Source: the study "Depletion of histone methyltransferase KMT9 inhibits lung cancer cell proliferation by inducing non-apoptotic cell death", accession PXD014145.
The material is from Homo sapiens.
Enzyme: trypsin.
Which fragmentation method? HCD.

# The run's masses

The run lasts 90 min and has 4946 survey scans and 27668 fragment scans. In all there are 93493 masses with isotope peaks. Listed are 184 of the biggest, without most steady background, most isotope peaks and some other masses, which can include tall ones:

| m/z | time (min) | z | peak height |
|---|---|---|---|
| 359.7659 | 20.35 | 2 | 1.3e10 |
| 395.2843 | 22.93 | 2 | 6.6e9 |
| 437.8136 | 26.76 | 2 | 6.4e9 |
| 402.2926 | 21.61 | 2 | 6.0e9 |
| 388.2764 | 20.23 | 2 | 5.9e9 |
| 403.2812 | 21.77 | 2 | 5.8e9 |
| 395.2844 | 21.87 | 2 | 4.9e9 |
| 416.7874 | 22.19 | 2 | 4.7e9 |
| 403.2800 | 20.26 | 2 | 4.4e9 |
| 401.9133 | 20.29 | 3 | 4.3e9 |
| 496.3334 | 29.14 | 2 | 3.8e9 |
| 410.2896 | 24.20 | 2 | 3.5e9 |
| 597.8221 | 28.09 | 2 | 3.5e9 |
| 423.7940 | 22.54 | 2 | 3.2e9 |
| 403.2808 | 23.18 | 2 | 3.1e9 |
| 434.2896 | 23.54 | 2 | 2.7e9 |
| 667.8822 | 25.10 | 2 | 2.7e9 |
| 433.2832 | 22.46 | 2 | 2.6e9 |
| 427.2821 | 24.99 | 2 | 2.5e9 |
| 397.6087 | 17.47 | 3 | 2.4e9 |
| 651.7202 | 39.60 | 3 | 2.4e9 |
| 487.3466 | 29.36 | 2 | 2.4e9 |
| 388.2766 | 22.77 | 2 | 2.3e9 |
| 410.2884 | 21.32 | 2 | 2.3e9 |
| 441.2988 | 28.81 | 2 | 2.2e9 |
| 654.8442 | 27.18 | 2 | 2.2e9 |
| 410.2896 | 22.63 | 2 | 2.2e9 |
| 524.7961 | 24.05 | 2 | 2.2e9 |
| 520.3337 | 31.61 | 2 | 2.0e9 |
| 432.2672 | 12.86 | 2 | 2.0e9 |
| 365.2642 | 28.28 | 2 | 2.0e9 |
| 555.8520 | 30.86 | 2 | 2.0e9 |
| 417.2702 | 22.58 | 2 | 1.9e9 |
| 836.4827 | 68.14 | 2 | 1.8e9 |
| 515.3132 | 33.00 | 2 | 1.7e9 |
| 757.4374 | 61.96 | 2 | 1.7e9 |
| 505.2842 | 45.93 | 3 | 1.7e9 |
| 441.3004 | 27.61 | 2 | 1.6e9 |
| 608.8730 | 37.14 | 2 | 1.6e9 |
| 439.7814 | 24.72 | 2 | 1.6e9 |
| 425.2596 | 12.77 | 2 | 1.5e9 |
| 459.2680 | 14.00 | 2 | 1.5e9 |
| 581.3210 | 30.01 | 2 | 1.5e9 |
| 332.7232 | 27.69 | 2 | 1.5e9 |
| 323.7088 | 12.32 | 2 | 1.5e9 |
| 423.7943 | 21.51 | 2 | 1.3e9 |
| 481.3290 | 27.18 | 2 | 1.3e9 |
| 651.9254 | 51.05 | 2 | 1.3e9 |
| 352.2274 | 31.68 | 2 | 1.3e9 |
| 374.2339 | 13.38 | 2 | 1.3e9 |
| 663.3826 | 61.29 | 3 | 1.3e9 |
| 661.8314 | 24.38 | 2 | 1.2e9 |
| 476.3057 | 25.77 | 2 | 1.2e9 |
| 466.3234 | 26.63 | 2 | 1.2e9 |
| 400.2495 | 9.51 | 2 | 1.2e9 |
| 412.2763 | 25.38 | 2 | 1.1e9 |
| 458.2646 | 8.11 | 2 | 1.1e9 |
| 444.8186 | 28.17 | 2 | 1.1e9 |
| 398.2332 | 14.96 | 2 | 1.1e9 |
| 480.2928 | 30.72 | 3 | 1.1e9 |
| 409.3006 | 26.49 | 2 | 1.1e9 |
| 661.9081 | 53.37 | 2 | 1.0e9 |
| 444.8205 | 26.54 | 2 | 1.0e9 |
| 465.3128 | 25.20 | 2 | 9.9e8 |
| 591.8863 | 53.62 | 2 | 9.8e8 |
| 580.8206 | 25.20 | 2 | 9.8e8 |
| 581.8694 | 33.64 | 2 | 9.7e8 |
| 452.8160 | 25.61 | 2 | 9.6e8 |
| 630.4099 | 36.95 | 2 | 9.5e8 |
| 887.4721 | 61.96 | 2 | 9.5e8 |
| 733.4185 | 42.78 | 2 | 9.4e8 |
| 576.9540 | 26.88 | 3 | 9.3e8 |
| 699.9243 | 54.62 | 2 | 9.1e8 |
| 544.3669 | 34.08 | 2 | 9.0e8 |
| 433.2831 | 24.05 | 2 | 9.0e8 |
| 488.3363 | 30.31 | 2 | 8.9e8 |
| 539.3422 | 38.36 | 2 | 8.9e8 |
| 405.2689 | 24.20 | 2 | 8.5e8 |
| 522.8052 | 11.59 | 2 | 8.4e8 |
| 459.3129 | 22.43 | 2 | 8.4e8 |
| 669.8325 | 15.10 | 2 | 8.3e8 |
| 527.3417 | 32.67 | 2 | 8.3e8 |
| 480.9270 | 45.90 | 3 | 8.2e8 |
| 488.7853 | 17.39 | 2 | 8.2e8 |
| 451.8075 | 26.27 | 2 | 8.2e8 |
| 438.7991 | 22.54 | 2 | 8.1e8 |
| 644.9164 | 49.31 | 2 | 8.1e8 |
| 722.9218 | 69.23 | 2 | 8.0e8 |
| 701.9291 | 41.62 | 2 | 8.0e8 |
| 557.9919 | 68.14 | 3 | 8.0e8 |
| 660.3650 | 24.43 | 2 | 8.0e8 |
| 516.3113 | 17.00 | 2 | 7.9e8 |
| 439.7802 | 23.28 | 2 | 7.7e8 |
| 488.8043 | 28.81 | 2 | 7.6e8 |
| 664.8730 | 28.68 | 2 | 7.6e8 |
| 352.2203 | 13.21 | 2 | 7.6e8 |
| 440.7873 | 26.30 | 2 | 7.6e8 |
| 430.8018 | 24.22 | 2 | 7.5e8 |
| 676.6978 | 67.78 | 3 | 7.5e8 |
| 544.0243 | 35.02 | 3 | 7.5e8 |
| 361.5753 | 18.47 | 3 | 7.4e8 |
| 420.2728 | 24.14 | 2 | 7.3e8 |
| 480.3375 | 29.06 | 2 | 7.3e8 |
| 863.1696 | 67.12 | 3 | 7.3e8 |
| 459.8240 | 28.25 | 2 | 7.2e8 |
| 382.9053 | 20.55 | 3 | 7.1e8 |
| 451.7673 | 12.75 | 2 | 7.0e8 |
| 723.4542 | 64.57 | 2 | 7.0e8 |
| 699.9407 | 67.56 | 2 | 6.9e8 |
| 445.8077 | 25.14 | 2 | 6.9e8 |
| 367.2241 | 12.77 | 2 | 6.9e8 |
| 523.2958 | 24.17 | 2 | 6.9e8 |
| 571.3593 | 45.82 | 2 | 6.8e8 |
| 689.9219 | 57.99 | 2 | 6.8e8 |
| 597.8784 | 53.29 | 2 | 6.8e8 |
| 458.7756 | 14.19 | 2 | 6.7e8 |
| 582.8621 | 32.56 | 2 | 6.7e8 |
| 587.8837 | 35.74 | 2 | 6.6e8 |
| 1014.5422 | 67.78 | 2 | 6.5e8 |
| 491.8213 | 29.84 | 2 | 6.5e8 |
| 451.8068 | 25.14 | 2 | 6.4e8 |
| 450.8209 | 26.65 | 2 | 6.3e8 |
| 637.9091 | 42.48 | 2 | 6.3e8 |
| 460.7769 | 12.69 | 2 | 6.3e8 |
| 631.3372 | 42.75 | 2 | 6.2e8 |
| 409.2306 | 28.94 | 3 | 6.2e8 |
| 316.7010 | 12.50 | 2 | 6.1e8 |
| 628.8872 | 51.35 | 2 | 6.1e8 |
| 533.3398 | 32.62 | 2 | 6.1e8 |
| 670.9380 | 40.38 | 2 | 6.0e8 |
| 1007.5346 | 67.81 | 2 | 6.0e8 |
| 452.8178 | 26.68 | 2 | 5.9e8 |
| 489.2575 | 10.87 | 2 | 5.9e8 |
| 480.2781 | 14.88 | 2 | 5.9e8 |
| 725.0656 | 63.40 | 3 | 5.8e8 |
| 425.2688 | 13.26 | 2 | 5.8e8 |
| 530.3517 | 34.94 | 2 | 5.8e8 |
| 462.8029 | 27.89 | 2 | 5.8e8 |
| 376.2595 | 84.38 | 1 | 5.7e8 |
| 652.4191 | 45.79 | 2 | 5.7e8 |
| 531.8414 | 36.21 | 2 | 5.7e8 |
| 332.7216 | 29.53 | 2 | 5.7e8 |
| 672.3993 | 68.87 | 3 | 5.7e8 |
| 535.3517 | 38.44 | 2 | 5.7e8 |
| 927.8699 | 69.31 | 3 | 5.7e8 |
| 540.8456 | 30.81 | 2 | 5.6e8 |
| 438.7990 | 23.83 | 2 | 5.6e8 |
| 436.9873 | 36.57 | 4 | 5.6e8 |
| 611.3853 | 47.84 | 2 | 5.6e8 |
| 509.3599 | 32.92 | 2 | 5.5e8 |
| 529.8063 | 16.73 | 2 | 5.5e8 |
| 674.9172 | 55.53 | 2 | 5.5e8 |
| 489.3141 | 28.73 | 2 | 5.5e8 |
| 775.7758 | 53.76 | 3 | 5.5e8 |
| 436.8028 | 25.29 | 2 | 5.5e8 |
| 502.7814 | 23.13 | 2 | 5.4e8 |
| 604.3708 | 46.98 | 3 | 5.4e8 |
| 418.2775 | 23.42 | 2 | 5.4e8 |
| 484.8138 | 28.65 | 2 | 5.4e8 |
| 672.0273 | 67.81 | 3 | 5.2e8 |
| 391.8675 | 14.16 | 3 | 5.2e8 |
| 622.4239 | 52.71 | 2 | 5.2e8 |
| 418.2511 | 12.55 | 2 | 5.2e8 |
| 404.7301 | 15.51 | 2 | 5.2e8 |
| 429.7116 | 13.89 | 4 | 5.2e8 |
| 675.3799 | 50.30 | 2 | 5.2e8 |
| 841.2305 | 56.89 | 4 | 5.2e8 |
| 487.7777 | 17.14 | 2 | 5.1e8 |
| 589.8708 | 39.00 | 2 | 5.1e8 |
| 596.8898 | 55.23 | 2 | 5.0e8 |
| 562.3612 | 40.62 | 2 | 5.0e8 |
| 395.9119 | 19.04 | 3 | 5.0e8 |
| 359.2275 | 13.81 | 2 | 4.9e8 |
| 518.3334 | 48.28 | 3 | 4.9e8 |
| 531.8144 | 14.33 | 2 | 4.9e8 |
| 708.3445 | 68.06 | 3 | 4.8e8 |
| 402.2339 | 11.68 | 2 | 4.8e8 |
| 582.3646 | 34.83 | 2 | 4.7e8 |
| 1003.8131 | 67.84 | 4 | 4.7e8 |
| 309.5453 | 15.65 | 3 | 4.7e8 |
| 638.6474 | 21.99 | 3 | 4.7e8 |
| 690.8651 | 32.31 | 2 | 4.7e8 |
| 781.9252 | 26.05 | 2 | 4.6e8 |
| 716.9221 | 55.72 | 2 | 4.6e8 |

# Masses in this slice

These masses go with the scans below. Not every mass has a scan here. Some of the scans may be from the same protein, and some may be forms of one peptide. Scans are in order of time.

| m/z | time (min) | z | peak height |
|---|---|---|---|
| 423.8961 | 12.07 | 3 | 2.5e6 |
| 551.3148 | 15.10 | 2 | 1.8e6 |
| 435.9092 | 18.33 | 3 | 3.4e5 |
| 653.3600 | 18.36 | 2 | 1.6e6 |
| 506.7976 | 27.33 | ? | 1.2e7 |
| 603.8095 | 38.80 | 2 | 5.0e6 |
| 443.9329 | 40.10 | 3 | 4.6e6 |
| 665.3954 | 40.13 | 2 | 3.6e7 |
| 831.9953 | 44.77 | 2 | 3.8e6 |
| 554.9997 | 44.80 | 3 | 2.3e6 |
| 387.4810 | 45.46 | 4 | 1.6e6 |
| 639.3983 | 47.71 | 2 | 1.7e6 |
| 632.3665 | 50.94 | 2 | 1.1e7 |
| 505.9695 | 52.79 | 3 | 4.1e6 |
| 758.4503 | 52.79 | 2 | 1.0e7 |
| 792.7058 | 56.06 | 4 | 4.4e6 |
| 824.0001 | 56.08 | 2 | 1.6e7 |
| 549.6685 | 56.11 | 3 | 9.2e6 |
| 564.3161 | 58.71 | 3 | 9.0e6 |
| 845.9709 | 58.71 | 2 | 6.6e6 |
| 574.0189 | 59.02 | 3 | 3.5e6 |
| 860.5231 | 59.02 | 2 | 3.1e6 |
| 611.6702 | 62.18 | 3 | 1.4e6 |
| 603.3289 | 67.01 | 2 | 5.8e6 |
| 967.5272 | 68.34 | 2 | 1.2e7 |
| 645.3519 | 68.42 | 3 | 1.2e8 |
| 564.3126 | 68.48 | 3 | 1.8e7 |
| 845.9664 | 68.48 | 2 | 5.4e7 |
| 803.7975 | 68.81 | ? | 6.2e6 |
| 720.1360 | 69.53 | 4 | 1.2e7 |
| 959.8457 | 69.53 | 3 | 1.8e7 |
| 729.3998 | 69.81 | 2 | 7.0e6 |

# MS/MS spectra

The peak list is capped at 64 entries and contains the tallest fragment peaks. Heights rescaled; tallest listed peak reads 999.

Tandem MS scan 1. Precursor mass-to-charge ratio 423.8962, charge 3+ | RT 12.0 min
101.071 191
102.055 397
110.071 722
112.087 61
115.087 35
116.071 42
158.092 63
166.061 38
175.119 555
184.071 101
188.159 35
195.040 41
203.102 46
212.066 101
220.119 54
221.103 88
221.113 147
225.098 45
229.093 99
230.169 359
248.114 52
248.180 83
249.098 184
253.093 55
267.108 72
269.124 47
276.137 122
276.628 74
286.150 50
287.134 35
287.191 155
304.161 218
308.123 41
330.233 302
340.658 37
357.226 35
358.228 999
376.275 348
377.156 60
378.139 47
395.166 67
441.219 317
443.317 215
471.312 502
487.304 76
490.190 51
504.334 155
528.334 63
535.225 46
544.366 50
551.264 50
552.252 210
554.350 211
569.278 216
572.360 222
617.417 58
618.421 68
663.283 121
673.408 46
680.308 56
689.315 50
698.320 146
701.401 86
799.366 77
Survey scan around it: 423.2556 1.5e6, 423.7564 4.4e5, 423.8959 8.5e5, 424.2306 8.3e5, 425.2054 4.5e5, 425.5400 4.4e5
Best hit: (+229.16)-GALTEQHER
Reliability: 0.99
Source protein: Protein bicaudal D homolog 1 (BICD1, Q96G01)
Fragment annotation:
101.071 immonium Q
102.055 immonium E
110.071 immonium H
112.087 immonium R-NH3
158.092 y1-NH3
175.119 y1
221.113 y3^2+
230.169 intact tag
249.098 int(HE-H2O)
267.108 int(HE)
276.137 y4-H2O^2+
276.628 y4-NH3^2+
286.150 y2-H2O
287.134 y2-NH3
287.191 b1
304.161 y2
330.233 a2
340.658 y5-H2O^2+
358.228 b2
377.156 int(EQH-H2O)
395.166 int(EQH)
441.219 y3
443.317 a3
471.312 b3
544.366 a4
551.264 y4-H2O
552.252 y4-NH3
554.350 b4-H2O
569.278 y4
572.360 b4
673.408 a5
680.308 y5-H2O
698.320 y5
701.401 b5
799.366 y6

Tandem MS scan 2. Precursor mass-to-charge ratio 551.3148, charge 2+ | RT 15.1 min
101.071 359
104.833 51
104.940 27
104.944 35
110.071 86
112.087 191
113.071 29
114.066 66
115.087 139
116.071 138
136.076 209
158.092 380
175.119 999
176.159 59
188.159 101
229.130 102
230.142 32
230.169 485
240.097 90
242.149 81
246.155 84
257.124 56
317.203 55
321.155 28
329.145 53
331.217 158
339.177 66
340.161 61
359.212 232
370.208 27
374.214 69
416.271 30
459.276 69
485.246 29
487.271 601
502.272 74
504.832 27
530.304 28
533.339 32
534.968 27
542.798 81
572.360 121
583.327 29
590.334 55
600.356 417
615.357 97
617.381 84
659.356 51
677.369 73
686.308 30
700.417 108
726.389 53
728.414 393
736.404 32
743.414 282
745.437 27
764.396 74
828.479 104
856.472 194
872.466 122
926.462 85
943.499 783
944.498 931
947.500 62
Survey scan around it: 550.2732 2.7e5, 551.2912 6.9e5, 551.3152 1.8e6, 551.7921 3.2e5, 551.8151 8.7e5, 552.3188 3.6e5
Best hit: (+229.16)-EQLQQAR
Reliability: 0.99
Source protein: snRNA-activating protein complex subunit 4 (SNAPC4, Q5SXM2) (or a close relative)
Fragment annotation:
101.071 immonium Q
112.087 immonium R-NH3
158.092 y1-NH3
175.119 y1
229.130 y2-NH3
230.169 intact tag
242.149 int(QL)
246.155 y2
257.124 int(QQ)
331.217 a1
359.212 b1
370.208 int(QLQ)
374.214 y3
459.276 a2
485.246 y4-NH3
487.271 b2
502.272 y4
542.798 precursor-NH3^2+
572.360 a3
583.327 b3-NH3
600.356 b3
615.357 y5
700.417 a4
726.389 y6-NH3
728.414 b4
743.414 y6
828.479 a5
856.472 b5
Probable co-eluting peptide: (+229.16)-SVSSSSYR/2 at m/z 551.29, with b2 416.271, b4 590.334, b5 677.369, y6 686.308, b6 764.396

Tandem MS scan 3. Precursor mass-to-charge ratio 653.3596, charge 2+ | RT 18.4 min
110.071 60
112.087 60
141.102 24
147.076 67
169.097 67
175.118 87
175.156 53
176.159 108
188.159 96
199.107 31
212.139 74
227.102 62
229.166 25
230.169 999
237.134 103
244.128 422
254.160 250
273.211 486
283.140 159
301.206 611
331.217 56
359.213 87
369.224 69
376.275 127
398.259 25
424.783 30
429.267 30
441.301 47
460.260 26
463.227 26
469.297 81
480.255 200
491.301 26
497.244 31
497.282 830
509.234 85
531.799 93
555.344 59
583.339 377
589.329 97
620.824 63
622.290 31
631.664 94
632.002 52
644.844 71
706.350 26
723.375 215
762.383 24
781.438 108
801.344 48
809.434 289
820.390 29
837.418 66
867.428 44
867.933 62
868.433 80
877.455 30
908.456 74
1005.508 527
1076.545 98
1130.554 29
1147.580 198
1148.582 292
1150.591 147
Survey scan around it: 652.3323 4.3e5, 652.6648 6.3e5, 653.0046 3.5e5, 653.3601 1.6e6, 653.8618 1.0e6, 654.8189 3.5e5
Best hit: (+229.16)-APANPEPRPQ
Reliability: 0.99
Source protein: PC-esterase domain-containing protein 1B (PCED1B, Q96HM7)
Fragment annotation:
112.087 immonium R-NH3
141.102 int(PA-CO)
147.076 y1
169.097 int(PA)
227.102 y2-NH3
230.169 intact tag
244.128 y2
254.160 int(PR)
273.211 a1
283.140 int(PAN)
301.206 b1
398.259 b2
441.301 a3
469.297 b3
480.255 y4-NH3
497.282 y4
509.234 int(PANPE)
531.799 b8^2+
555.344 a4
583.339 b4
644.844 precursor-NH3^2+
706.350 y6-NH3
723.375 y6
781.438 a6
809.434 b6
820.390 y7-NH3
837.418 y7
908.456 y8
1005.508 y9

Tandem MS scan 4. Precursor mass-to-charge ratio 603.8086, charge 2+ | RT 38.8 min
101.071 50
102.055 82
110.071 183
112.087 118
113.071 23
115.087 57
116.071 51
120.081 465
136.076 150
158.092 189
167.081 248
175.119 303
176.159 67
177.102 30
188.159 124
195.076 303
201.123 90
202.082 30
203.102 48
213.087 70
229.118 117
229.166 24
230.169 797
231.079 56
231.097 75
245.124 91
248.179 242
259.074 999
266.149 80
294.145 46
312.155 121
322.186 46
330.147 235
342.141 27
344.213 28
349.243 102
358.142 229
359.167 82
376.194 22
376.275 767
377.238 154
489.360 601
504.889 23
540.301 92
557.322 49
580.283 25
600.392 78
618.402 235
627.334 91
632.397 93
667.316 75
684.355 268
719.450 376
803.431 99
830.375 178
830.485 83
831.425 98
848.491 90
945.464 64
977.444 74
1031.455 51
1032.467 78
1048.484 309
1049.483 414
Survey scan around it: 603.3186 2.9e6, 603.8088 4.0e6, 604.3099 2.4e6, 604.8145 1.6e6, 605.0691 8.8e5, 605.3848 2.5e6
Best hit: (+229.16)-FYSGFNSR
Reliability: 0.99
Source protein: Polyadenylate-binding protein 2 (PABPN1, Q86U42) (or a close relative)
Fragment annotation:
112.087 immonium R-NH3
120.081 immonium F
136.076 immonium Y
158.092 y1-NH3
175.119 y1
230.169 intact tag
245.124 y2-NH3
349.243 a1
359.167 y3-NH3
376.194 y3
377.238 b1
540.301 b2
580.283 y5
627.334 b3
667.316 y6
684.355 b4
803.431 a5
830.375 y7
831.425 b5
945.464 b6

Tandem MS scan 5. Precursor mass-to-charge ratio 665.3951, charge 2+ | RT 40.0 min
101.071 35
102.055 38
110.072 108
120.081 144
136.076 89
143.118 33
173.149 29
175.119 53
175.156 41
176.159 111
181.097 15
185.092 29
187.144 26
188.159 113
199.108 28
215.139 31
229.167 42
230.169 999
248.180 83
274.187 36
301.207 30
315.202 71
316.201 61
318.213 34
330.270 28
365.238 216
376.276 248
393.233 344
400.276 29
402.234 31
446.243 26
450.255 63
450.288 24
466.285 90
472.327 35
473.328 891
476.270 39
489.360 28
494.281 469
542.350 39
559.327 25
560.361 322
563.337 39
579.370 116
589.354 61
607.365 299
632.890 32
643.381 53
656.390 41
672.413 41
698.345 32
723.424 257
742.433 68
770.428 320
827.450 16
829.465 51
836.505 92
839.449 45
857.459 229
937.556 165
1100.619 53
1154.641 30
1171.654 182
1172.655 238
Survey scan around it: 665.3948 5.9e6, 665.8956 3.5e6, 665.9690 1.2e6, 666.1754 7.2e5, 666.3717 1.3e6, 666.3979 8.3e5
Best hit: (+229.16)-YTIYSPK(+229.16)
Reliability: 0.99
Source protein: Leucine--tRNA ligase, cytoplasmic (LARS1, Q9P2J5)
Fragment annotation:
136.076 immonium Y
185.092 int(SP)
187.144 int(TI-CO)
215.139 int(TI)
230.169 intact tag
365.238 a1
376.276 y1
393.233 b1
466.285 a2
473.328 y2
476.270 b2-H2O
494.281 b2
542.350 y3-H2O
560.361 y3
579.370 a3
589.354 b3-H2O
607.365 b3
656.390 precursor-H2O^2+
723.424 y4
742.433 a4
770.428 b4
829.465 a5
836.505 y5
839.449 b5-H2O
857.459 b5
937.556 y6

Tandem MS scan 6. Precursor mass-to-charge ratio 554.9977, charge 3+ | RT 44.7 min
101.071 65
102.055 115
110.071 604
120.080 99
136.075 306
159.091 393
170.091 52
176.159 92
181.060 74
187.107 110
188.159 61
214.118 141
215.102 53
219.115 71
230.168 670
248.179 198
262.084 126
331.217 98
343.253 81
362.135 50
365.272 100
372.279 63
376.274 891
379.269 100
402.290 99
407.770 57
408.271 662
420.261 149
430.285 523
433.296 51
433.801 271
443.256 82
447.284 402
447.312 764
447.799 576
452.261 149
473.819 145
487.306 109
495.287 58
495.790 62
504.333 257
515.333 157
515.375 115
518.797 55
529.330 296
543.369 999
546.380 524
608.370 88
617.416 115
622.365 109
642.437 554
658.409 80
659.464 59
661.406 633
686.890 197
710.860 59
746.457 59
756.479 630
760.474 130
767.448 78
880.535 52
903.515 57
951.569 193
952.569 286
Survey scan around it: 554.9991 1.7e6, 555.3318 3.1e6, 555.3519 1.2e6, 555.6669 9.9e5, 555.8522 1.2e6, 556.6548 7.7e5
Best hit: (+229.16)-TVIVNM(+15.99)VDVAK(+229.16)
Reliability: 0.90
Source protein: Eukaryotic translation initiation factor 5 (EIF5, P55010)
Fragment annotation:
187.107 int(VD-CO)
214.118 int(VN)
215.102 int(VD)
230.168 intact tag
262.084 int(NM(+15.99))
331.217 b1
362.135 int(M(+15.99)VD)
376.274 y1
402.290 a2
430.285 b2
447.312 y2
515.375 a3
543.369 b3
546.380 y3
642.437 b4
661.406 y4
756.479 b5
760.474 y5
903.515 b6

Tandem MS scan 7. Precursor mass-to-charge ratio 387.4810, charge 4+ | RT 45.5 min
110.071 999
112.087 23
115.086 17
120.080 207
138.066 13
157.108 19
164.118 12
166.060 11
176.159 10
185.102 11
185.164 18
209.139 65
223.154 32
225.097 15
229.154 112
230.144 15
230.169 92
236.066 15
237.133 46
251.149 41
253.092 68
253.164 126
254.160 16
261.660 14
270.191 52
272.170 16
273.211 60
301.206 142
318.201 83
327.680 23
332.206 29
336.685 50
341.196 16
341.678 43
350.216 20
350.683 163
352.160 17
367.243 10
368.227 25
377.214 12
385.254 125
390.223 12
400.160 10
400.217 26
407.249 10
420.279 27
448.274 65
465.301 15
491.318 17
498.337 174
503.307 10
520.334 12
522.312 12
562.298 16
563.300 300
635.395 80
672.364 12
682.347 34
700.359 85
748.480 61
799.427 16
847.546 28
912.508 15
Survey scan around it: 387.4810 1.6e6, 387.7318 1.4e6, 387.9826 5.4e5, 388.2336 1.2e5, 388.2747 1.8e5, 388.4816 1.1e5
Best hit: (+229.16)-GHIDFIYLALR
Reliability: 0.65
Source protein: Evolutionarily conserved signaling intermediate in Toll pathway, mitochondrial (ECSIT, Q9BQ95), if the peptide is right
Fragment annotation:
110.071 immonium H
112.087 immonium R-NH3
120.080 immonium F
157.108 y1-H2O
230.169 intact tag
270.191 y2-H2O
318.201 y5^2+
400.217 b5^2+
448.274 y7^2+
635.395 y5
748.480 y6
799.427 b5
912.508 b6

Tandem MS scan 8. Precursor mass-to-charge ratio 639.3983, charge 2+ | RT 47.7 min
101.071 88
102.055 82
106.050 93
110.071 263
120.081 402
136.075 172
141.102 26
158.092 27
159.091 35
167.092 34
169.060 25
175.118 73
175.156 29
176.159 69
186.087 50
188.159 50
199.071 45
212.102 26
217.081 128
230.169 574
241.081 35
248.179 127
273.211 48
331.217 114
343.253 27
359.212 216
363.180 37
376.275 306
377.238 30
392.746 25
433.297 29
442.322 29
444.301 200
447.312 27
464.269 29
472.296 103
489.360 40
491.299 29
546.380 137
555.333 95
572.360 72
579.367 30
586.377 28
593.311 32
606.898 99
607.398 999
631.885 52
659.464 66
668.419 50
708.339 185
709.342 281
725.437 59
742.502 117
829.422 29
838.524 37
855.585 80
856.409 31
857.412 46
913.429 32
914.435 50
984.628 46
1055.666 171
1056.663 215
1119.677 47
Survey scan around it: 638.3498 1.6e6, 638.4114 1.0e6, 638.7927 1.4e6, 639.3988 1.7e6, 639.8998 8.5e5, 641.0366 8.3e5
Best hit: (+229.16)-EIM(+15.99)LGLK(+229.16)
Reliability: 0.99
Source protein: Glutamine--fructose-6-phosphate aminotransferase [isomerizing] 1 (GFPT1, Q06210)
Fragment annotation:
102.055 immonium E
230.169 intact tag
331.217 a1
359.212 b1
376.275 y1
444.301 a2
472.296 b2
489.360 y2
546.380 y3
555.333 b3-CH4SO
607.398 precursor-CH4SO^2+
659.464 y4
668.419 b4-CH4SO
725.437 b5-CH4SO
742.502 y5-CH4SO
838.524 b6-CH4SO
855.585 y6-CH4SO

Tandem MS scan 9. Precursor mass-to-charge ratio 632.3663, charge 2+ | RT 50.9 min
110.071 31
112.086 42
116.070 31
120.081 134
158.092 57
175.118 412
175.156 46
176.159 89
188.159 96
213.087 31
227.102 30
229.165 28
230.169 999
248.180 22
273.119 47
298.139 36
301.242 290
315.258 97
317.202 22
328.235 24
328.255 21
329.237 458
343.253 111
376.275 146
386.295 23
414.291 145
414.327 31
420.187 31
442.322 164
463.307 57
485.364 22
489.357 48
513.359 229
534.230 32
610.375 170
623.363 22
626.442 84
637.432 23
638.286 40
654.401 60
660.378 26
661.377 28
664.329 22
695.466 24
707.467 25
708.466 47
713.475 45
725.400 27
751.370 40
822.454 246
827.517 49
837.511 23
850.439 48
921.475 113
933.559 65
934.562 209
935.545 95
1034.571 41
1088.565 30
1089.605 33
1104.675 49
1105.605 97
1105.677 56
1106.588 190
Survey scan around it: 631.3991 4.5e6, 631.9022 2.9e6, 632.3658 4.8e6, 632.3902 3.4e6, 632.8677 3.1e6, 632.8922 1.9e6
Best hit: (+229.16)-LAVISNFDR
Reliability: 0.99
Source protein: Haloacid dehalogenase-like hydrolase domain-containing protein 3 (HDHD3, Q9BSH5)
Fragment annotation:
112.086 immonium R-NH3
120.081 immonium F
158.092 y1-NH3
175.118 y1
230.169 intact tag
273.119 y2-NH3
315.258 a1
343.253 b1
386.295 a2
414.291 b2
420.187 y3-NH3
485.364 a3
513.359 b3
534.230 y4-NH3
623.363 precursor-H2O^2+
626.442 b4
638.286 y5
695.466 b5-H2O
713.475 b5
751.370 y6
827.517 b6
850.439 y7
921.475 y8
1089.605 b8

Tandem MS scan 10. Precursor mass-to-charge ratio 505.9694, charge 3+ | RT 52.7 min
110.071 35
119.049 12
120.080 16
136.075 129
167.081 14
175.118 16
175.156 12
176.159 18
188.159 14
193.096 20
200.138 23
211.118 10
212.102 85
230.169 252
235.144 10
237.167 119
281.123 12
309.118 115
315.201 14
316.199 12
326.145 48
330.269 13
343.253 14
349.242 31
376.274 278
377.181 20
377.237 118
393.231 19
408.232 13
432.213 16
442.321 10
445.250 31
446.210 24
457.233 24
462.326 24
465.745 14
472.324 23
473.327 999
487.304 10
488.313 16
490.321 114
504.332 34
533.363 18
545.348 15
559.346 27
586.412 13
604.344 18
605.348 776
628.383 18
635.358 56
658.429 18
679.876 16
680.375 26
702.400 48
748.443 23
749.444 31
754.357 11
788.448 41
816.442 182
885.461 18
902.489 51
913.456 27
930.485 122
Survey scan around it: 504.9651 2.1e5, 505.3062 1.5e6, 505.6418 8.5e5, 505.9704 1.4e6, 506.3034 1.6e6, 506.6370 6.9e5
Best hit: (+229.16)-FLDPNNIPK(+229.16)
Reliability: 0.99
Source protein: Dolichyl pyrophosphate Glc1Man9GlcNAc2 alpha-1,3-glucosyltransferase (ALG8, Q9BVK2)
Fragment annotation:
120.080 immonium F
212.102 int(PN)
230.169 intact tag
237.167 y2^2+
326.145 int(PNN)
349.242 a1
376.274 y1
377.237 b1
462.326 a2
473.327 y2
490.321 b2
586.412 y3
605.348 b3
702.400 b4
788.448 a5
816.442 b5
902.489 a6
913.456 b6-NH3
930.485 b6

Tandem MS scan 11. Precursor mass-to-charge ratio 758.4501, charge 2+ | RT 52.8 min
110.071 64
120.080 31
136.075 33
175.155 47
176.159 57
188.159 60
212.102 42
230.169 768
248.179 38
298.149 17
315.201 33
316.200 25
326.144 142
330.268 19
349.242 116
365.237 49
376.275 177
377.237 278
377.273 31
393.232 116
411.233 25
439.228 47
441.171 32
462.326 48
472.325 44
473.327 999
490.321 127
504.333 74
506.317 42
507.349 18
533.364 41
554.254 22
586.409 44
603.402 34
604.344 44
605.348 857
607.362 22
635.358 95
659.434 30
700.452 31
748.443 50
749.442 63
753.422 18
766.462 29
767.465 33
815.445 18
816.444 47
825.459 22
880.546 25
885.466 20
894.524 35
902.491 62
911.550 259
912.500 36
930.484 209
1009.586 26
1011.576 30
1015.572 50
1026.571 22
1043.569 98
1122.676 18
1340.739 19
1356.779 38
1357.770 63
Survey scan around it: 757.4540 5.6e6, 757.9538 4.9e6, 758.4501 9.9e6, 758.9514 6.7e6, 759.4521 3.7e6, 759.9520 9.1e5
The same neutral mass as scan 10, in a different charge state and at about the same time. The peaks in common include scan 10's b1, b2, b3, b5, b6, y1, y2 and y3.
Best hit: (+229.16)-FLDPNNIPK(+229.16)
Reliability: 0.99
Source protein: Dolichyl pyrophosphate Glc1Man9GlcNAc2 alpha-1,3-glucosyltransferase (ALG8, Q9BVK2)
Fragment annotation:
120.080 immonium F
212.102 int(PN)
230.169 intact tag
326.144 int(PNN)
349.242 a1
376.275 y1
377.237 b1
439.228 int(PNNI)
441.171 int(DPNN)
462.326 a2
473.327 y2
490.321 b2
586.409 y3
605.348 b3
700.452 y4
749.442 precursor-H2O^2+
816.444 b5
894.524 y6-NH3
902.491 a6
911.550 y6
930.484 b6
1015.572 a7
1026.571 y7
1043.569 b7

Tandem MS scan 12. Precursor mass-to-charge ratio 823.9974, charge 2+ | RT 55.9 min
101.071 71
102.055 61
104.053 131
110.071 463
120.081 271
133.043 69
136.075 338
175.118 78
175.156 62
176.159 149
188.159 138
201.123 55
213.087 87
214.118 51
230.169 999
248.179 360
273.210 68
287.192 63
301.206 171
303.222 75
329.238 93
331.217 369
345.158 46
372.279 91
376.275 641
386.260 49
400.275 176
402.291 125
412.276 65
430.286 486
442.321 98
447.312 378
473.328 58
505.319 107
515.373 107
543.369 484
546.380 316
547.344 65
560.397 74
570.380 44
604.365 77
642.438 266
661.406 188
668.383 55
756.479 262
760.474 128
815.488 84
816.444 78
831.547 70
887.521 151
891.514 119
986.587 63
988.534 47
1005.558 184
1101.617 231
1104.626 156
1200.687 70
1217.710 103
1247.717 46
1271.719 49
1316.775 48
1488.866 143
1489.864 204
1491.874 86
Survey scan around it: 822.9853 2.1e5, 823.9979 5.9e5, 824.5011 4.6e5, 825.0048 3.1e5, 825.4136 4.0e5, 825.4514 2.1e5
Against scan 6, this peptide measures about 15.99 Da lighter. Shared peaks include that scan's b3, b4, b5, y1, y2, y3, y4 and y5. Shifted by that mass: scan 6's b6 to 887.521.
Best hit: (+229.16)-TVIVNMVDVAK(+229.16)
Reliability: 0.99
Source protein: Eukaryotic translation initiation factor 5 (EIF5, P55010)
Fragment annotation:
104.053 immonium M
214.118 int(VN)
230.169 intact tag
303.222 a1
331.217 b1
345.158 int(VNM)
376.275 y1
402.291 a2
412.276 b2-H2O
430.286 b2
447.312 y2
515.373 a3
543.369 b3
546.380 y3
642.438 b4
661.406 y4
756.479 b5
760.474 y5
815.488 precursor-NH3^2+
887.521 b6
891.514 y6
986.587 b7
988.534 y7-NH3
1005.558 y7
1101.617 b8
1104.626 y8
1200.687 b9
1217.710 y9
1271.719 b10
1316.775 y10

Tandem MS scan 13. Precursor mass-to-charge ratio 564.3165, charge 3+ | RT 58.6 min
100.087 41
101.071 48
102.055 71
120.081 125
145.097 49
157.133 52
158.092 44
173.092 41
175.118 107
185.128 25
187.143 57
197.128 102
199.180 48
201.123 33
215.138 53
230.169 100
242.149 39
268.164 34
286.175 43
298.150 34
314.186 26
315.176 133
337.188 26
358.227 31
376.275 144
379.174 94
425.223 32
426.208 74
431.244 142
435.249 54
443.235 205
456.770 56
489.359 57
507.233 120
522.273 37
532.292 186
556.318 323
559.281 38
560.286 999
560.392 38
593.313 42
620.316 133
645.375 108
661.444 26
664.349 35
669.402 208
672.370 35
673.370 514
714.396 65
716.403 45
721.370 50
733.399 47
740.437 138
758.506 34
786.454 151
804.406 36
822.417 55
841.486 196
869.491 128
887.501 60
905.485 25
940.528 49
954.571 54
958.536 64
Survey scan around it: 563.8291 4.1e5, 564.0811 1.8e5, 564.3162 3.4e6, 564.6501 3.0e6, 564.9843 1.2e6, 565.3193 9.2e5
Best hit: (+229.16)-SNEILTAIIQGM(+15.99)R
Reliability: 0.99
Source protein: Importin subunit beta-1 (KPNB1, Q14974)
Fragment annotation:
101.071 immonium Q
102.055 immonium E
145.097 int(TA-CO)
157.133 int(AI-CO)
158.092 y1-NH3
173.092 int(TA)
175.118 y1
185.128 int(AI)
187.143 int(LT-CO)
197.128 int(LT-H2O)
215.138 int(LT)
230.169 intact tag
242.149 int(IQ)
268.164 int(LTA-H2O)
286.175 int(LTA)
315.176 y3-CH4SO
379.174 y3
431.244 b2
443.235 y4-CH4SO
507.233 y4
532.292 a3
556.318 y5-CH4SO
560.286 b3
620.316 y5
645.375 a4
669.402 y6-CH4SO
673.370 b4
733.399 y6
740.437 y7-CH4SO
786.454 b5
841.486 y8-CH4SO
869.491 b6-H2O
887.501 b6
905.485 y8
940.528 b7-H2O
954.571 y9-CH4SO
958.536 b7

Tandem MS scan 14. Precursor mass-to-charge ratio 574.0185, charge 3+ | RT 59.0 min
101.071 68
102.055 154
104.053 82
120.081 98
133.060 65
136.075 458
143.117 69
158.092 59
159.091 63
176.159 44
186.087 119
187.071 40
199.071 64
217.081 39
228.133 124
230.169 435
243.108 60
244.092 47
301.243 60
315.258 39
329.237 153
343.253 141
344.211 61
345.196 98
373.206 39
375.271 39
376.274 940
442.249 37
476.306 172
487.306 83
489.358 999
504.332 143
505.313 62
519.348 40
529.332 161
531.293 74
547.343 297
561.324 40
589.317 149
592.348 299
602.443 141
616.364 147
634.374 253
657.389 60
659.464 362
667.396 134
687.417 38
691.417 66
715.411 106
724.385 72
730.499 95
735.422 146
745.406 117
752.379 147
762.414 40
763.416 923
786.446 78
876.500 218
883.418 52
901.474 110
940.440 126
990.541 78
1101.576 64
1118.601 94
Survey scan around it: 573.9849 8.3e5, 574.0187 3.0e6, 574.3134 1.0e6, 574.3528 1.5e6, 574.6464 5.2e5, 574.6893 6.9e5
Best hit: (+229.16)-VFASELNAGIIK(+229.16)
Reliability: 0.99
Source protein: Leucine--tRNA ligase, cytoplasmic (LARS1, Q9P2J5)
Fragment annotation:
102.055 immonium E
120.081 immonium F
158.092 int(NA-CO)
186.087 int(NA)
199.071 int(SE-H2O)
217.081 int(SE)
228.133 int(LN)
230.169 intact tag
243.108 int(NAG)
301.243 a1
329.237 b1
376.274 y1
476.306 b2
489.358 y2
519.348 a3
529.332 b3-H2O
547.343 b3
602.443 y3
616.364 b4-H2O
634.374 b4
659.464 y4
730.499 y5
735.422 a5
745.406 b5-H2O
763.416 b5
876.500 b6
990.541 b7
1101.576 b9-NH3
1118.601 b9
Probable co-eluting peptide: (+229.16)-DPFYMGLYQK(+229.16)/3 at m/z 573.98, with b2 442.249, y2 504.332, b3 589.317, y3 667.396, b4 752.379, b5 883.418, b6 940.440

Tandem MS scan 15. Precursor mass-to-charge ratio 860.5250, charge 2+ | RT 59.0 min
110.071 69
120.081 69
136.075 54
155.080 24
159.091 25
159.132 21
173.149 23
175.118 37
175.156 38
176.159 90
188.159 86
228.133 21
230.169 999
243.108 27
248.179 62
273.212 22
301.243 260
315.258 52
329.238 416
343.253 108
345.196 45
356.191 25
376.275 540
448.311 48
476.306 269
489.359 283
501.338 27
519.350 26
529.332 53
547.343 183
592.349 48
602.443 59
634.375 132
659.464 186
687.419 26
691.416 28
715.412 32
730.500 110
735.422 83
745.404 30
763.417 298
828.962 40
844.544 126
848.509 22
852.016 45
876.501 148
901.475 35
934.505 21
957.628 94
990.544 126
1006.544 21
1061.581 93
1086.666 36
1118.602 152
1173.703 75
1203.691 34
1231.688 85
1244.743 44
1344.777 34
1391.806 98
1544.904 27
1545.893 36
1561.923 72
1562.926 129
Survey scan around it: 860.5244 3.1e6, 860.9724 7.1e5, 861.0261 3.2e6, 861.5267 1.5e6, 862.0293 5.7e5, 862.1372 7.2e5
Same neutral mass as scan 14, in a different charge state and at about the same time. Recurring here: that scan's b6, b7, b9, y1, y2, y3, y4 and y5.
Best hit: (+229.16)-VFASELNAGIIK(+229.16)
Reliability: 0.99
Source protein: Leucine--tRNA ligase, cytoplasmic (LARS1, Q9P2J5)
Fragment annotation:
120.081 immonium F
228.133 int(LN)
230.169 intact tag
243.108 int(NAG)
301.243 a1
329.238 b1
356.191 int(LNAG)
376.275 y1
448.311 a2
476.306 b2
489.359 y2
519.350 a3
529.332 b3-H2O
547.343 b3
602.443 y3
634.375 b4
659.464 y4
730.500 y5
735.422 a5
745.404 b5-H2O
763.417 b5
844.544 y6
848.509 a6
852.016 precursor-NH3^2+
876.501 b6
957.628 y7
990.544 b7
1061.581 b8
1086.666 y8
1118.602 b9
1173.703 y9
1203.691 a10
1231.688 b10
1244.743 y10
1344.777 b11
1391.806 y11

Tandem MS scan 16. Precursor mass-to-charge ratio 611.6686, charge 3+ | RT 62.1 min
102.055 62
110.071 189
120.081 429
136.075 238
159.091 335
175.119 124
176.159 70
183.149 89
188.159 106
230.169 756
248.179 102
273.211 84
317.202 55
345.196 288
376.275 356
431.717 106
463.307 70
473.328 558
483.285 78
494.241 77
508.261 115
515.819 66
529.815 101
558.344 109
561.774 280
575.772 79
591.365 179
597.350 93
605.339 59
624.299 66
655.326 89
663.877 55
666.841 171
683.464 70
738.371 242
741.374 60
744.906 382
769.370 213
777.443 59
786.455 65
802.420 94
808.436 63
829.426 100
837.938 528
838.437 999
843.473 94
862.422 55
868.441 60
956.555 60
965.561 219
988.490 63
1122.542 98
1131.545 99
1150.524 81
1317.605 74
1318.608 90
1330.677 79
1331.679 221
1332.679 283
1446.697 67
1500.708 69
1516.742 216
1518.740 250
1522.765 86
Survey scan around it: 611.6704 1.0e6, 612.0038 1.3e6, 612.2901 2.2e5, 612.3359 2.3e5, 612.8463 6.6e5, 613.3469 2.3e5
Best hit: no confident match

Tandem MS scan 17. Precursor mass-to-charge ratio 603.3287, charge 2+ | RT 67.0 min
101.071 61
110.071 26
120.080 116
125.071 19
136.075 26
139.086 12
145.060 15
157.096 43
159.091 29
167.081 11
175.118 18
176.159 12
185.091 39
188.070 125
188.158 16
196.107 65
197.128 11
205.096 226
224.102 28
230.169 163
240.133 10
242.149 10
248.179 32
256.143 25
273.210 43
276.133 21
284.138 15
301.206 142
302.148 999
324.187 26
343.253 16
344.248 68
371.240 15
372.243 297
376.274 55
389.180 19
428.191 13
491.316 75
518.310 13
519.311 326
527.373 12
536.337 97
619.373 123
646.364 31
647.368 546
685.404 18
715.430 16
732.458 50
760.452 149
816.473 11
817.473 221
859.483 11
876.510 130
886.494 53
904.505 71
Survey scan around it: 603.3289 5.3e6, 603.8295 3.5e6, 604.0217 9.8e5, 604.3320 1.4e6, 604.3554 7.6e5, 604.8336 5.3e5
Best hit: (+229.16)-AAFQLGSPW
Reliability: 0.99
Source protein: Aldehyde dehydrogenase, mitochondrial (ALDH2, P05091)
Fragment annotation:
101.071 immonium Q
120.080 immonium F
145.060 int(GS)
157.096 int(SP-CO)
159.091 immonium W
167.081 int(SP-H2O)
185.091 int(SP)
205.096 y1
230.169 intact tag
242.149 int(QL)
273.210 a1
276.133 int(FQ)
284.138 y2-H2O
301.206 b1
302.148 y2
344.248 a2
372.243 b2
389.180 y3
428.191 y4-H2O
491.316 a3
519.311 b3
619.373 a4
647.368 b4
732.458 a5
760.452 b5
817.473 b6
876.510 a7
886.494 b7-H2O
904.505 b7

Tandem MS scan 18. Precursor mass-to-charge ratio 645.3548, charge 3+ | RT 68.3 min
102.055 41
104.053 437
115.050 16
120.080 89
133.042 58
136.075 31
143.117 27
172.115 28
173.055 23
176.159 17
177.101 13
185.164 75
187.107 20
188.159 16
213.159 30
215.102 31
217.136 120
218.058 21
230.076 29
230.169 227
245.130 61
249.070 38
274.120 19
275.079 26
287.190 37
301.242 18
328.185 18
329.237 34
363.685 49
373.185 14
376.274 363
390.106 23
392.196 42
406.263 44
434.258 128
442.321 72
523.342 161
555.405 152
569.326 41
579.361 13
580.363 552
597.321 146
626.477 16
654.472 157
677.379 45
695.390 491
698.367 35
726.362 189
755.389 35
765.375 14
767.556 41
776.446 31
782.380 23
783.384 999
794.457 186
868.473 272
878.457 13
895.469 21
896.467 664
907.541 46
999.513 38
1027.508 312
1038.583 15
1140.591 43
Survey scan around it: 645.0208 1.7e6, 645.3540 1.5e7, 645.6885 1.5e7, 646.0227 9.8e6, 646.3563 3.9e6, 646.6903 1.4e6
Best hit: (+229.16)-GFYEGIMLVDGFK(+229.16)
Reliability: 0.99
Source protein: Leucine--tRNA ligase, cytoplasmic (LARS1, Q9P2J5)
Fragment annotation:
102.055 immonium E
104.053 immonium M
120.080 immonium F
136.075 immonium Y
173.055 int(DG)
185.164 int(LV-CO)
187.107 int(VD-CO)
213.159 int(LV)
215.102 int(VD)
217.136 int(IM-CO)
230.169 intact tag
245.130 int(IM)
287.190 b1
328.185 int(LVD)
376.274 y1
406.263 a2
434.258 b2
523.342 y2
569.326 a3
580.363 y3
597.321 b3
677.379 y4-H2O
695.390 y4
698.367 a4
726.362 b4
755.389 a5
765.375 b5-H2O
776.446 y5-H2O
783.384 b5
794.457 y5
868.473 a6
878.457 b6-H2O
896.467 b6
907.541 y6
999.513 a7
1027.508 b7
1038.583 y7
1140.591 b8

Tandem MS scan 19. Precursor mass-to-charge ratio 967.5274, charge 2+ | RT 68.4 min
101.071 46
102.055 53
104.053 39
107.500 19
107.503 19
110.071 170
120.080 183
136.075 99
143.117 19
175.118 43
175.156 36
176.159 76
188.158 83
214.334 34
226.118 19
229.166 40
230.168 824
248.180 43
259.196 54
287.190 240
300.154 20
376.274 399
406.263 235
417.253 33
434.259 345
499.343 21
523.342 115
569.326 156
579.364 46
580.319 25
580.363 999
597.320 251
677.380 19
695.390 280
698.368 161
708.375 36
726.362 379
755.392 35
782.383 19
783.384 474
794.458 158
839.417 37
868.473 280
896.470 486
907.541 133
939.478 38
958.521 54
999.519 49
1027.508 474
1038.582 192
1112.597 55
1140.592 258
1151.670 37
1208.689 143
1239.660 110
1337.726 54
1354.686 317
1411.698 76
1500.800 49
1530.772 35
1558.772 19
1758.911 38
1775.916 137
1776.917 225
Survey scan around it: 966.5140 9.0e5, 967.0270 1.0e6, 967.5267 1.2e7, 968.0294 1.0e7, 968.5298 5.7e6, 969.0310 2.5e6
Same neutral mass as scan 18, at another charge and at about the same time. Shared peaks include that scan's b8, y1, y2, y3, y4, y5, y6 and y7.
Best hit: (+229.16)-GFYEGIMLVDGFK(+229.16)
Reliability: 0.99
Source protein: Leucine--tRNA ligase, cytoplasmic (LARS1, Q9P2J5)
Fragment annotation:
102.055 immonium E
104.053 immonium M
120.080 immonium F
136.075 immonium Y
230.168 intact tag
259.196 a1
287.190 b1
300.154 int(EGI)
376.274 y1
406.263 a2
434.259 b2
523.342 y2
569.326 a3
580.363 y3
597.320 b3
677.380 y4-H2O
695.390 y4
698.368 a4
726.362 b4
755.392 a5
783.384 b5
794.458 y5
868.473 a6
896.470 b6
907.541 y6
958.521 precursor-H2O^2+
999.519 a7
1027.508 b7
1038.582 y7
1112.597 a8
1140.592 b8
1151.670 y8
1208.689 y9
1239.660 b9
1337.726 y10
1354.686 b10
1411.698 b11
1500.800 y11
1530.772 a12
1558.772 b12

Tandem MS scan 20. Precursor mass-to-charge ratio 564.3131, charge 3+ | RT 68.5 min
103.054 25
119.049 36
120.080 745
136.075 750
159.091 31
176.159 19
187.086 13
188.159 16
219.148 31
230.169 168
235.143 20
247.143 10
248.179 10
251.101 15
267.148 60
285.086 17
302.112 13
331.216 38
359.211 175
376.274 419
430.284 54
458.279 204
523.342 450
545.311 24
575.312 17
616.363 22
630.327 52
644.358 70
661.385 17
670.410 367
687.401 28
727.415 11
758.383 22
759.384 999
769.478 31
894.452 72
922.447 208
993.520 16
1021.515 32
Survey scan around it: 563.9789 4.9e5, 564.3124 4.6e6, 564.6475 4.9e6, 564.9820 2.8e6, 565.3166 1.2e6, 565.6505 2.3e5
Best hit: (+229.16)-EVWDYVFFK(+229.16)
Reliability: 0.99
Source protein: Leucine--tRNA ligase, cytoplasmic (LARS1, Q9P2J5)
Fragment annotation:
120.080 immonium F
136.075 immonium Y
159.091 immonium W
219.148 int(VF-CO)
230.169 intact tag
247.143 int(VF)
302.112 int(WD)
331.216 a1
359.211 b1
376.274 y1
430.284 a2
458.279 b2
523.342 y2
616.363 a3
644.358 b3
670.410 y3
759.384 b4
769.478 y4
894.452 a5
922.447 b5
993.520 a6
1021.515 b6

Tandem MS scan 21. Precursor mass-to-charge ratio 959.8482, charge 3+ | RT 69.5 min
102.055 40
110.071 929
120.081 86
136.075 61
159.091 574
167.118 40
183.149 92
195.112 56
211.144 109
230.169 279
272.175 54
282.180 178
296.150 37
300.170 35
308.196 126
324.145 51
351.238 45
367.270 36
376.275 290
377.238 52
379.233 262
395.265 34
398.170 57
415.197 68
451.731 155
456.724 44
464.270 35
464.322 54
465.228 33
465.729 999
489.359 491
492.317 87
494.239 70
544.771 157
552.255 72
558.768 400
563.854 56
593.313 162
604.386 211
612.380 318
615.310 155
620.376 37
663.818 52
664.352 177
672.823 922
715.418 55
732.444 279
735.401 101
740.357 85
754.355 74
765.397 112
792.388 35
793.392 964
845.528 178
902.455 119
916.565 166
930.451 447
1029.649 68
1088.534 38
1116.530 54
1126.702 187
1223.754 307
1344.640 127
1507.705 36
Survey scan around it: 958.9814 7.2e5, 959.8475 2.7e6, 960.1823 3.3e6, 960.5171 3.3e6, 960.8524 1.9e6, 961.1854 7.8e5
Best hit: (+229.16)-FSEAEHWLDYFPPLAIQDLK(+229.16)
Reliability: 0.99
Source protein: Leucine--tRNA ligase, cytoplasmic (LARS1, Q9P2J5)
Fragment annotation:
102.055 immonium E
110.071 immonium H
120.081 immonium F
136.075 immonium Y
159.091 immonium W
167.118 int(PP-CO)
183.149 int(PL-CO)
195.112 int(PP)
211.144 int(PL)
230.169 intact tag
272.175 int(WL-CO)
282.180 int(PLA)
296.150 int(HW-CO)
300.170 int(WL)
308.196 int(PPL)
324.145 int(HW)
376.275 y1
377.238 b1
379.233 int(PPLA)
395.265 int(PLAI)
415.197 int(WLD)
456.724 b6-H2O^2+
464.270 b2
465.729 b6^2+
489.359 y2
492.317 int(PPLAI)
552.255 int(HWLD)
558.768 b7^2+
563.854 y8^2+
593.313 b3
604.386 y3
612.380 y9^2+
615.310 b8^2+
620.376 int(PPLAIQ)
663.818 b9-H2O^2+
664.352 b4
672.823 b9^2+
715.418 y4-NH3
732.444 y4
754.355 b10^2+
765.397 a5
793.392 b5
845.528 y5
902.455 a6
916.565 y6
930.451 b6
1029.649 y7
1088.534 a7
1116.530 b7
1126.702 y8
1223.754 y9
1344.640 b9
1507.705 b10

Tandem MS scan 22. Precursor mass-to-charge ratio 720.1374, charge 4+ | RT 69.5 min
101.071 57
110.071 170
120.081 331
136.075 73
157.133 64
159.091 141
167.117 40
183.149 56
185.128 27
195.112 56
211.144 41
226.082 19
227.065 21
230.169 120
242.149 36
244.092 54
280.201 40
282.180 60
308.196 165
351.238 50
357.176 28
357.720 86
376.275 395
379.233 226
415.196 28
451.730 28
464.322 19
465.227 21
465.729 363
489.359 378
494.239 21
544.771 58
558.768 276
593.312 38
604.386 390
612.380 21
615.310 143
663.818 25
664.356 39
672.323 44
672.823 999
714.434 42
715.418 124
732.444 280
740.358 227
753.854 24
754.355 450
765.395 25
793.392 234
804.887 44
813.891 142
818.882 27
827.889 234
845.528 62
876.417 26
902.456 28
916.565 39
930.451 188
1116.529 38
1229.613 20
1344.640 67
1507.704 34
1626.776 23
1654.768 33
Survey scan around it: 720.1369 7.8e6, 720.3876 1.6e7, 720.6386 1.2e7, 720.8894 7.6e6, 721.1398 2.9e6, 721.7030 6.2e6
Same neutral mass as scan 21, in a different charge state and at about the same time. The peaks in common include that scan's b10^2+, y1, y2, y3, y4, y5, y6 and y9^2+.
Best hit: (+229.16)-FSEAEHWLDYFPPLAIQDLK(+229.16)
Reliability: 0.99
Source protein: Leucine--tRNA ligase, cytoplasmic (LARS1, Q9P2J5)
Fragment annotation:
101.071 immonium Q
110.071 immonium H
120.081 immonium F
136.075 immonium Y
157.133 int(LA-CO)
159.091 immonium W
167.117 int(PP-CO)
183.149 int(PL-CO)
185.128 int(LA)
195.112 int(PP)
211.144 int(PL)
230.169 intact tag
242.149 int(IQ)
244.092 int(QD)
282.180 int(PLA)
308.196 int(PPL)
357.176 int(IQD)
357.720 y4-H2O^2+
376.275 y1
379.233 int(PPLA)
415.196 int(WLD)
465.729 b6^2+
489.359 y2
558.768 b7^2+
593.312 b3
604.386 y3
612.380 y9^2+
615.310 b8^2+
663.818 b9-H2O^2+
672.823 b9^2+
714.434 y4-H2O
715.418 y4-NH3
732.444 y4
754.355 b10^2+
765.395 a5
793.392 b5
818.882 b11-H2O^2+
827.889 b11^2+
845.528 y5
876.417 b12^2+
902.456 a6
916.565 y6
930.451 b6
1116.529 b7
1229.613 b8
1344.640 b9
1507.704 b10
1626.776 a11
1654.768 b11

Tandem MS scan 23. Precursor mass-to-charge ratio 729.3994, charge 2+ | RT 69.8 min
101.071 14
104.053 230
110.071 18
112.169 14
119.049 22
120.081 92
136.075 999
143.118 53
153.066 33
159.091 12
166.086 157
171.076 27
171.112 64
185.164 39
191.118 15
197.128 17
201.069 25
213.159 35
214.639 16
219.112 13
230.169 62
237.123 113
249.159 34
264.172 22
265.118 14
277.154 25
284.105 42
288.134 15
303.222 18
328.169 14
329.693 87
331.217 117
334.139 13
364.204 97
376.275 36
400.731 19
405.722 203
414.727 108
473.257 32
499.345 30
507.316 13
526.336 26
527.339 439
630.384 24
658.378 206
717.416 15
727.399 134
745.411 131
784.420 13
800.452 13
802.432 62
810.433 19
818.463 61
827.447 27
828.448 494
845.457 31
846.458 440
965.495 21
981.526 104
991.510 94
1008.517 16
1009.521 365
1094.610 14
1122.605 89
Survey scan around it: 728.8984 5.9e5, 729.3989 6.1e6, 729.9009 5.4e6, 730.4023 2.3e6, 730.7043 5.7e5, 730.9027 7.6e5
Best hit: (+229.16)-TPVMSTYLVAF
Reliability: 0.99
Source protein: Puromycin-sensitive aminopeptidase (NPEPPS, P55786)
Fragment annotation:
104.053 immonium M
120.081 immonium F
136.075 immonium Y
143.118 int(VA-CO)
166.086 y1
171.112 int(VA)
185.164 int(LV-CO)
197.128 int(PV)
213.159 int(LV)
219.112 y2-H2O
230.169 intact tag
237.123 y2
249.159 int(YL-CO)
265.118 int(TY)
277.154 int(YL)
303.222 a1
328.169 int(PVM)
331.217 b1
499.345 a3
527.339 b3
630.384 a4
658.378 b4
717.416 a5
727.399 b5-H2O
745.411 b5
818.463 a6
828.448 b6-H2O
846.458 b6
981.526 a7
991.510 b7-H2O
1009.521 b7
1094.610 a8
1122.605 b8

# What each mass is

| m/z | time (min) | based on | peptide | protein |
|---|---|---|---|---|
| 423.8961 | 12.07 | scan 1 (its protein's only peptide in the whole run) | (+229.16)-GALTEQHER | BICD1 (rests on one peptide) |
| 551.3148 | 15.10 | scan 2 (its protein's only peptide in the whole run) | (+229.16)-EQLQQAR | SNAPC4 (or a close relative) (rests on one peptide) |
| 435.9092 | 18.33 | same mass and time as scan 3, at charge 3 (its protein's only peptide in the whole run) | (+229.16)-APANPEPRPQ | PCED1B (rests on one peptide) |
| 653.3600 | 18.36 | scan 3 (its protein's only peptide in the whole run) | (+229.16)-APANPEPRPQ | PCED1B (rests on one peptide) |
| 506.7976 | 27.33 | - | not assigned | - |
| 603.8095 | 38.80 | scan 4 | (+229.16)-FYSGFNSR | PABPN1 (or a close relative) |
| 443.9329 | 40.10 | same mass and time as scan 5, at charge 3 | (+229.16)-YTIYSPK(+229.16) | LARS1 |
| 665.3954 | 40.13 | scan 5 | (+229.16)-YTIYSPK(+229.16) | LARS1 |
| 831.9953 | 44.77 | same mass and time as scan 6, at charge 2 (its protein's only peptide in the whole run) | (+229.16)-TVIVNM(+15.99)VDVAK(+229.16) | EIF5 (rests on one peptide) |
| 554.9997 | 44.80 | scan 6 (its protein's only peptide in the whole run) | (+229.16)-TVIVNM(+15.99)VDVAK(+229.16) | EIF5 (rests on one peptide) |
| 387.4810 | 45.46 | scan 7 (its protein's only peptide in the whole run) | (+229.16)-GHIDFIYLALR (uncertain) | ECSIT, if the peptide is right (rests on one peptide) |
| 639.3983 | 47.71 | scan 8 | (+229.16)-EIM(+15.99)LGLK(+229.16) | GFPT1 |
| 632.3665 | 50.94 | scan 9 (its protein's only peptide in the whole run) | (+229.16)-LAVISNFDR | HDHD3 (rests on one peptide) |
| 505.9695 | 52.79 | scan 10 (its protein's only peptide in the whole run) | (+229.16)-FLDPNNIPK(+229.16) | ALG8 (rests on one peptide) |
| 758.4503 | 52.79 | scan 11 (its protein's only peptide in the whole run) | (+229.16)-FLDPNNIPK(+229.16) | ALG8 (rests on one peptide) |
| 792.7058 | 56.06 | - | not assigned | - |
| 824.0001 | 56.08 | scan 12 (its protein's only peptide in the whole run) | (+229.16)-TVIVNMVDVAK(+229.16) | EIF5 (rests on one peptide) |
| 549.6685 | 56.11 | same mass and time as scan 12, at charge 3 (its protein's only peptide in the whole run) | (+229.16)-TVIVNMVDVAK(+229.16) | EIF5 (rests on one peptide) |
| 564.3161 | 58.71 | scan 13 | (+229.16)-SNEILTAIIQGM(+15.99)R | KPNB1 |
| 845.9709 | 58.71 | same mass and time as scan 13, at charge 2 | (+229.16)-SNEILTAIIQGM(+15.99)R | KPNB1 |
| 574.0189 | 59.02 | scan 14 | (+229.16)-VFASELNAGIIK(+229.16) | LARS1 |
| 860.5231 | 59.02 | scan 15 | (+229.16)-VFASELNAGIIK(+229.16) | LARS1 |
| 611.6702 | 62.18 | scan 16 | not assigned | - |
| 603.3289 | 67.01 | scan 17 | (+229.16)-AAFQLGSPW | ALDH2 |
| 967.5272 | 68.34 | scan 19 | (+229.16)-GFYEGIMLVDGFK(+229.16) | LARS1 |
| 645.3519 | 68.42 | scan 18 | (+229.16)-GFYEGIMLVDGFK(+229.16) | LARS1 |
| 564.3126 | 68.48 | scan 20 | (+229.16)-EVWDYVFFK(+229.16) | LARS1 |
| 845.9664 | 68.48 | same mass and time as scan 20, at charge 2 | (+229.16)-EVWDYVFFK(+229.16) | LARS1 |
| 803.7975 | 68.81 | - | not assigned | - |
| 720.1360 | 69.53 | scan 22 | (+229.16)-FSEAEHWLDYFPPLAIQDLK(+229.16) | LARS1 |
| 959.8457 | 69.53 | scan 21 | (+229.16)-FSEAEHWLDYFPPLAIQDLK(+229.16) | LARS1 |
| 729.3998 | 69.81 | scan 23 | (+229.16)-TPVMSTYLVAF | NPEPPS |

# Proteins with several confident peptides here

- Scans 5, 14, 15, 18, 19, 20, 21 and 22: 5 peptides of Leucine--tRNA ligase, cytoplasmic (LARS1, Q9P2J5). These scans cover residues 174-193, 237-243, 471-483, 633-641 and 796-807 of its 1176 residues.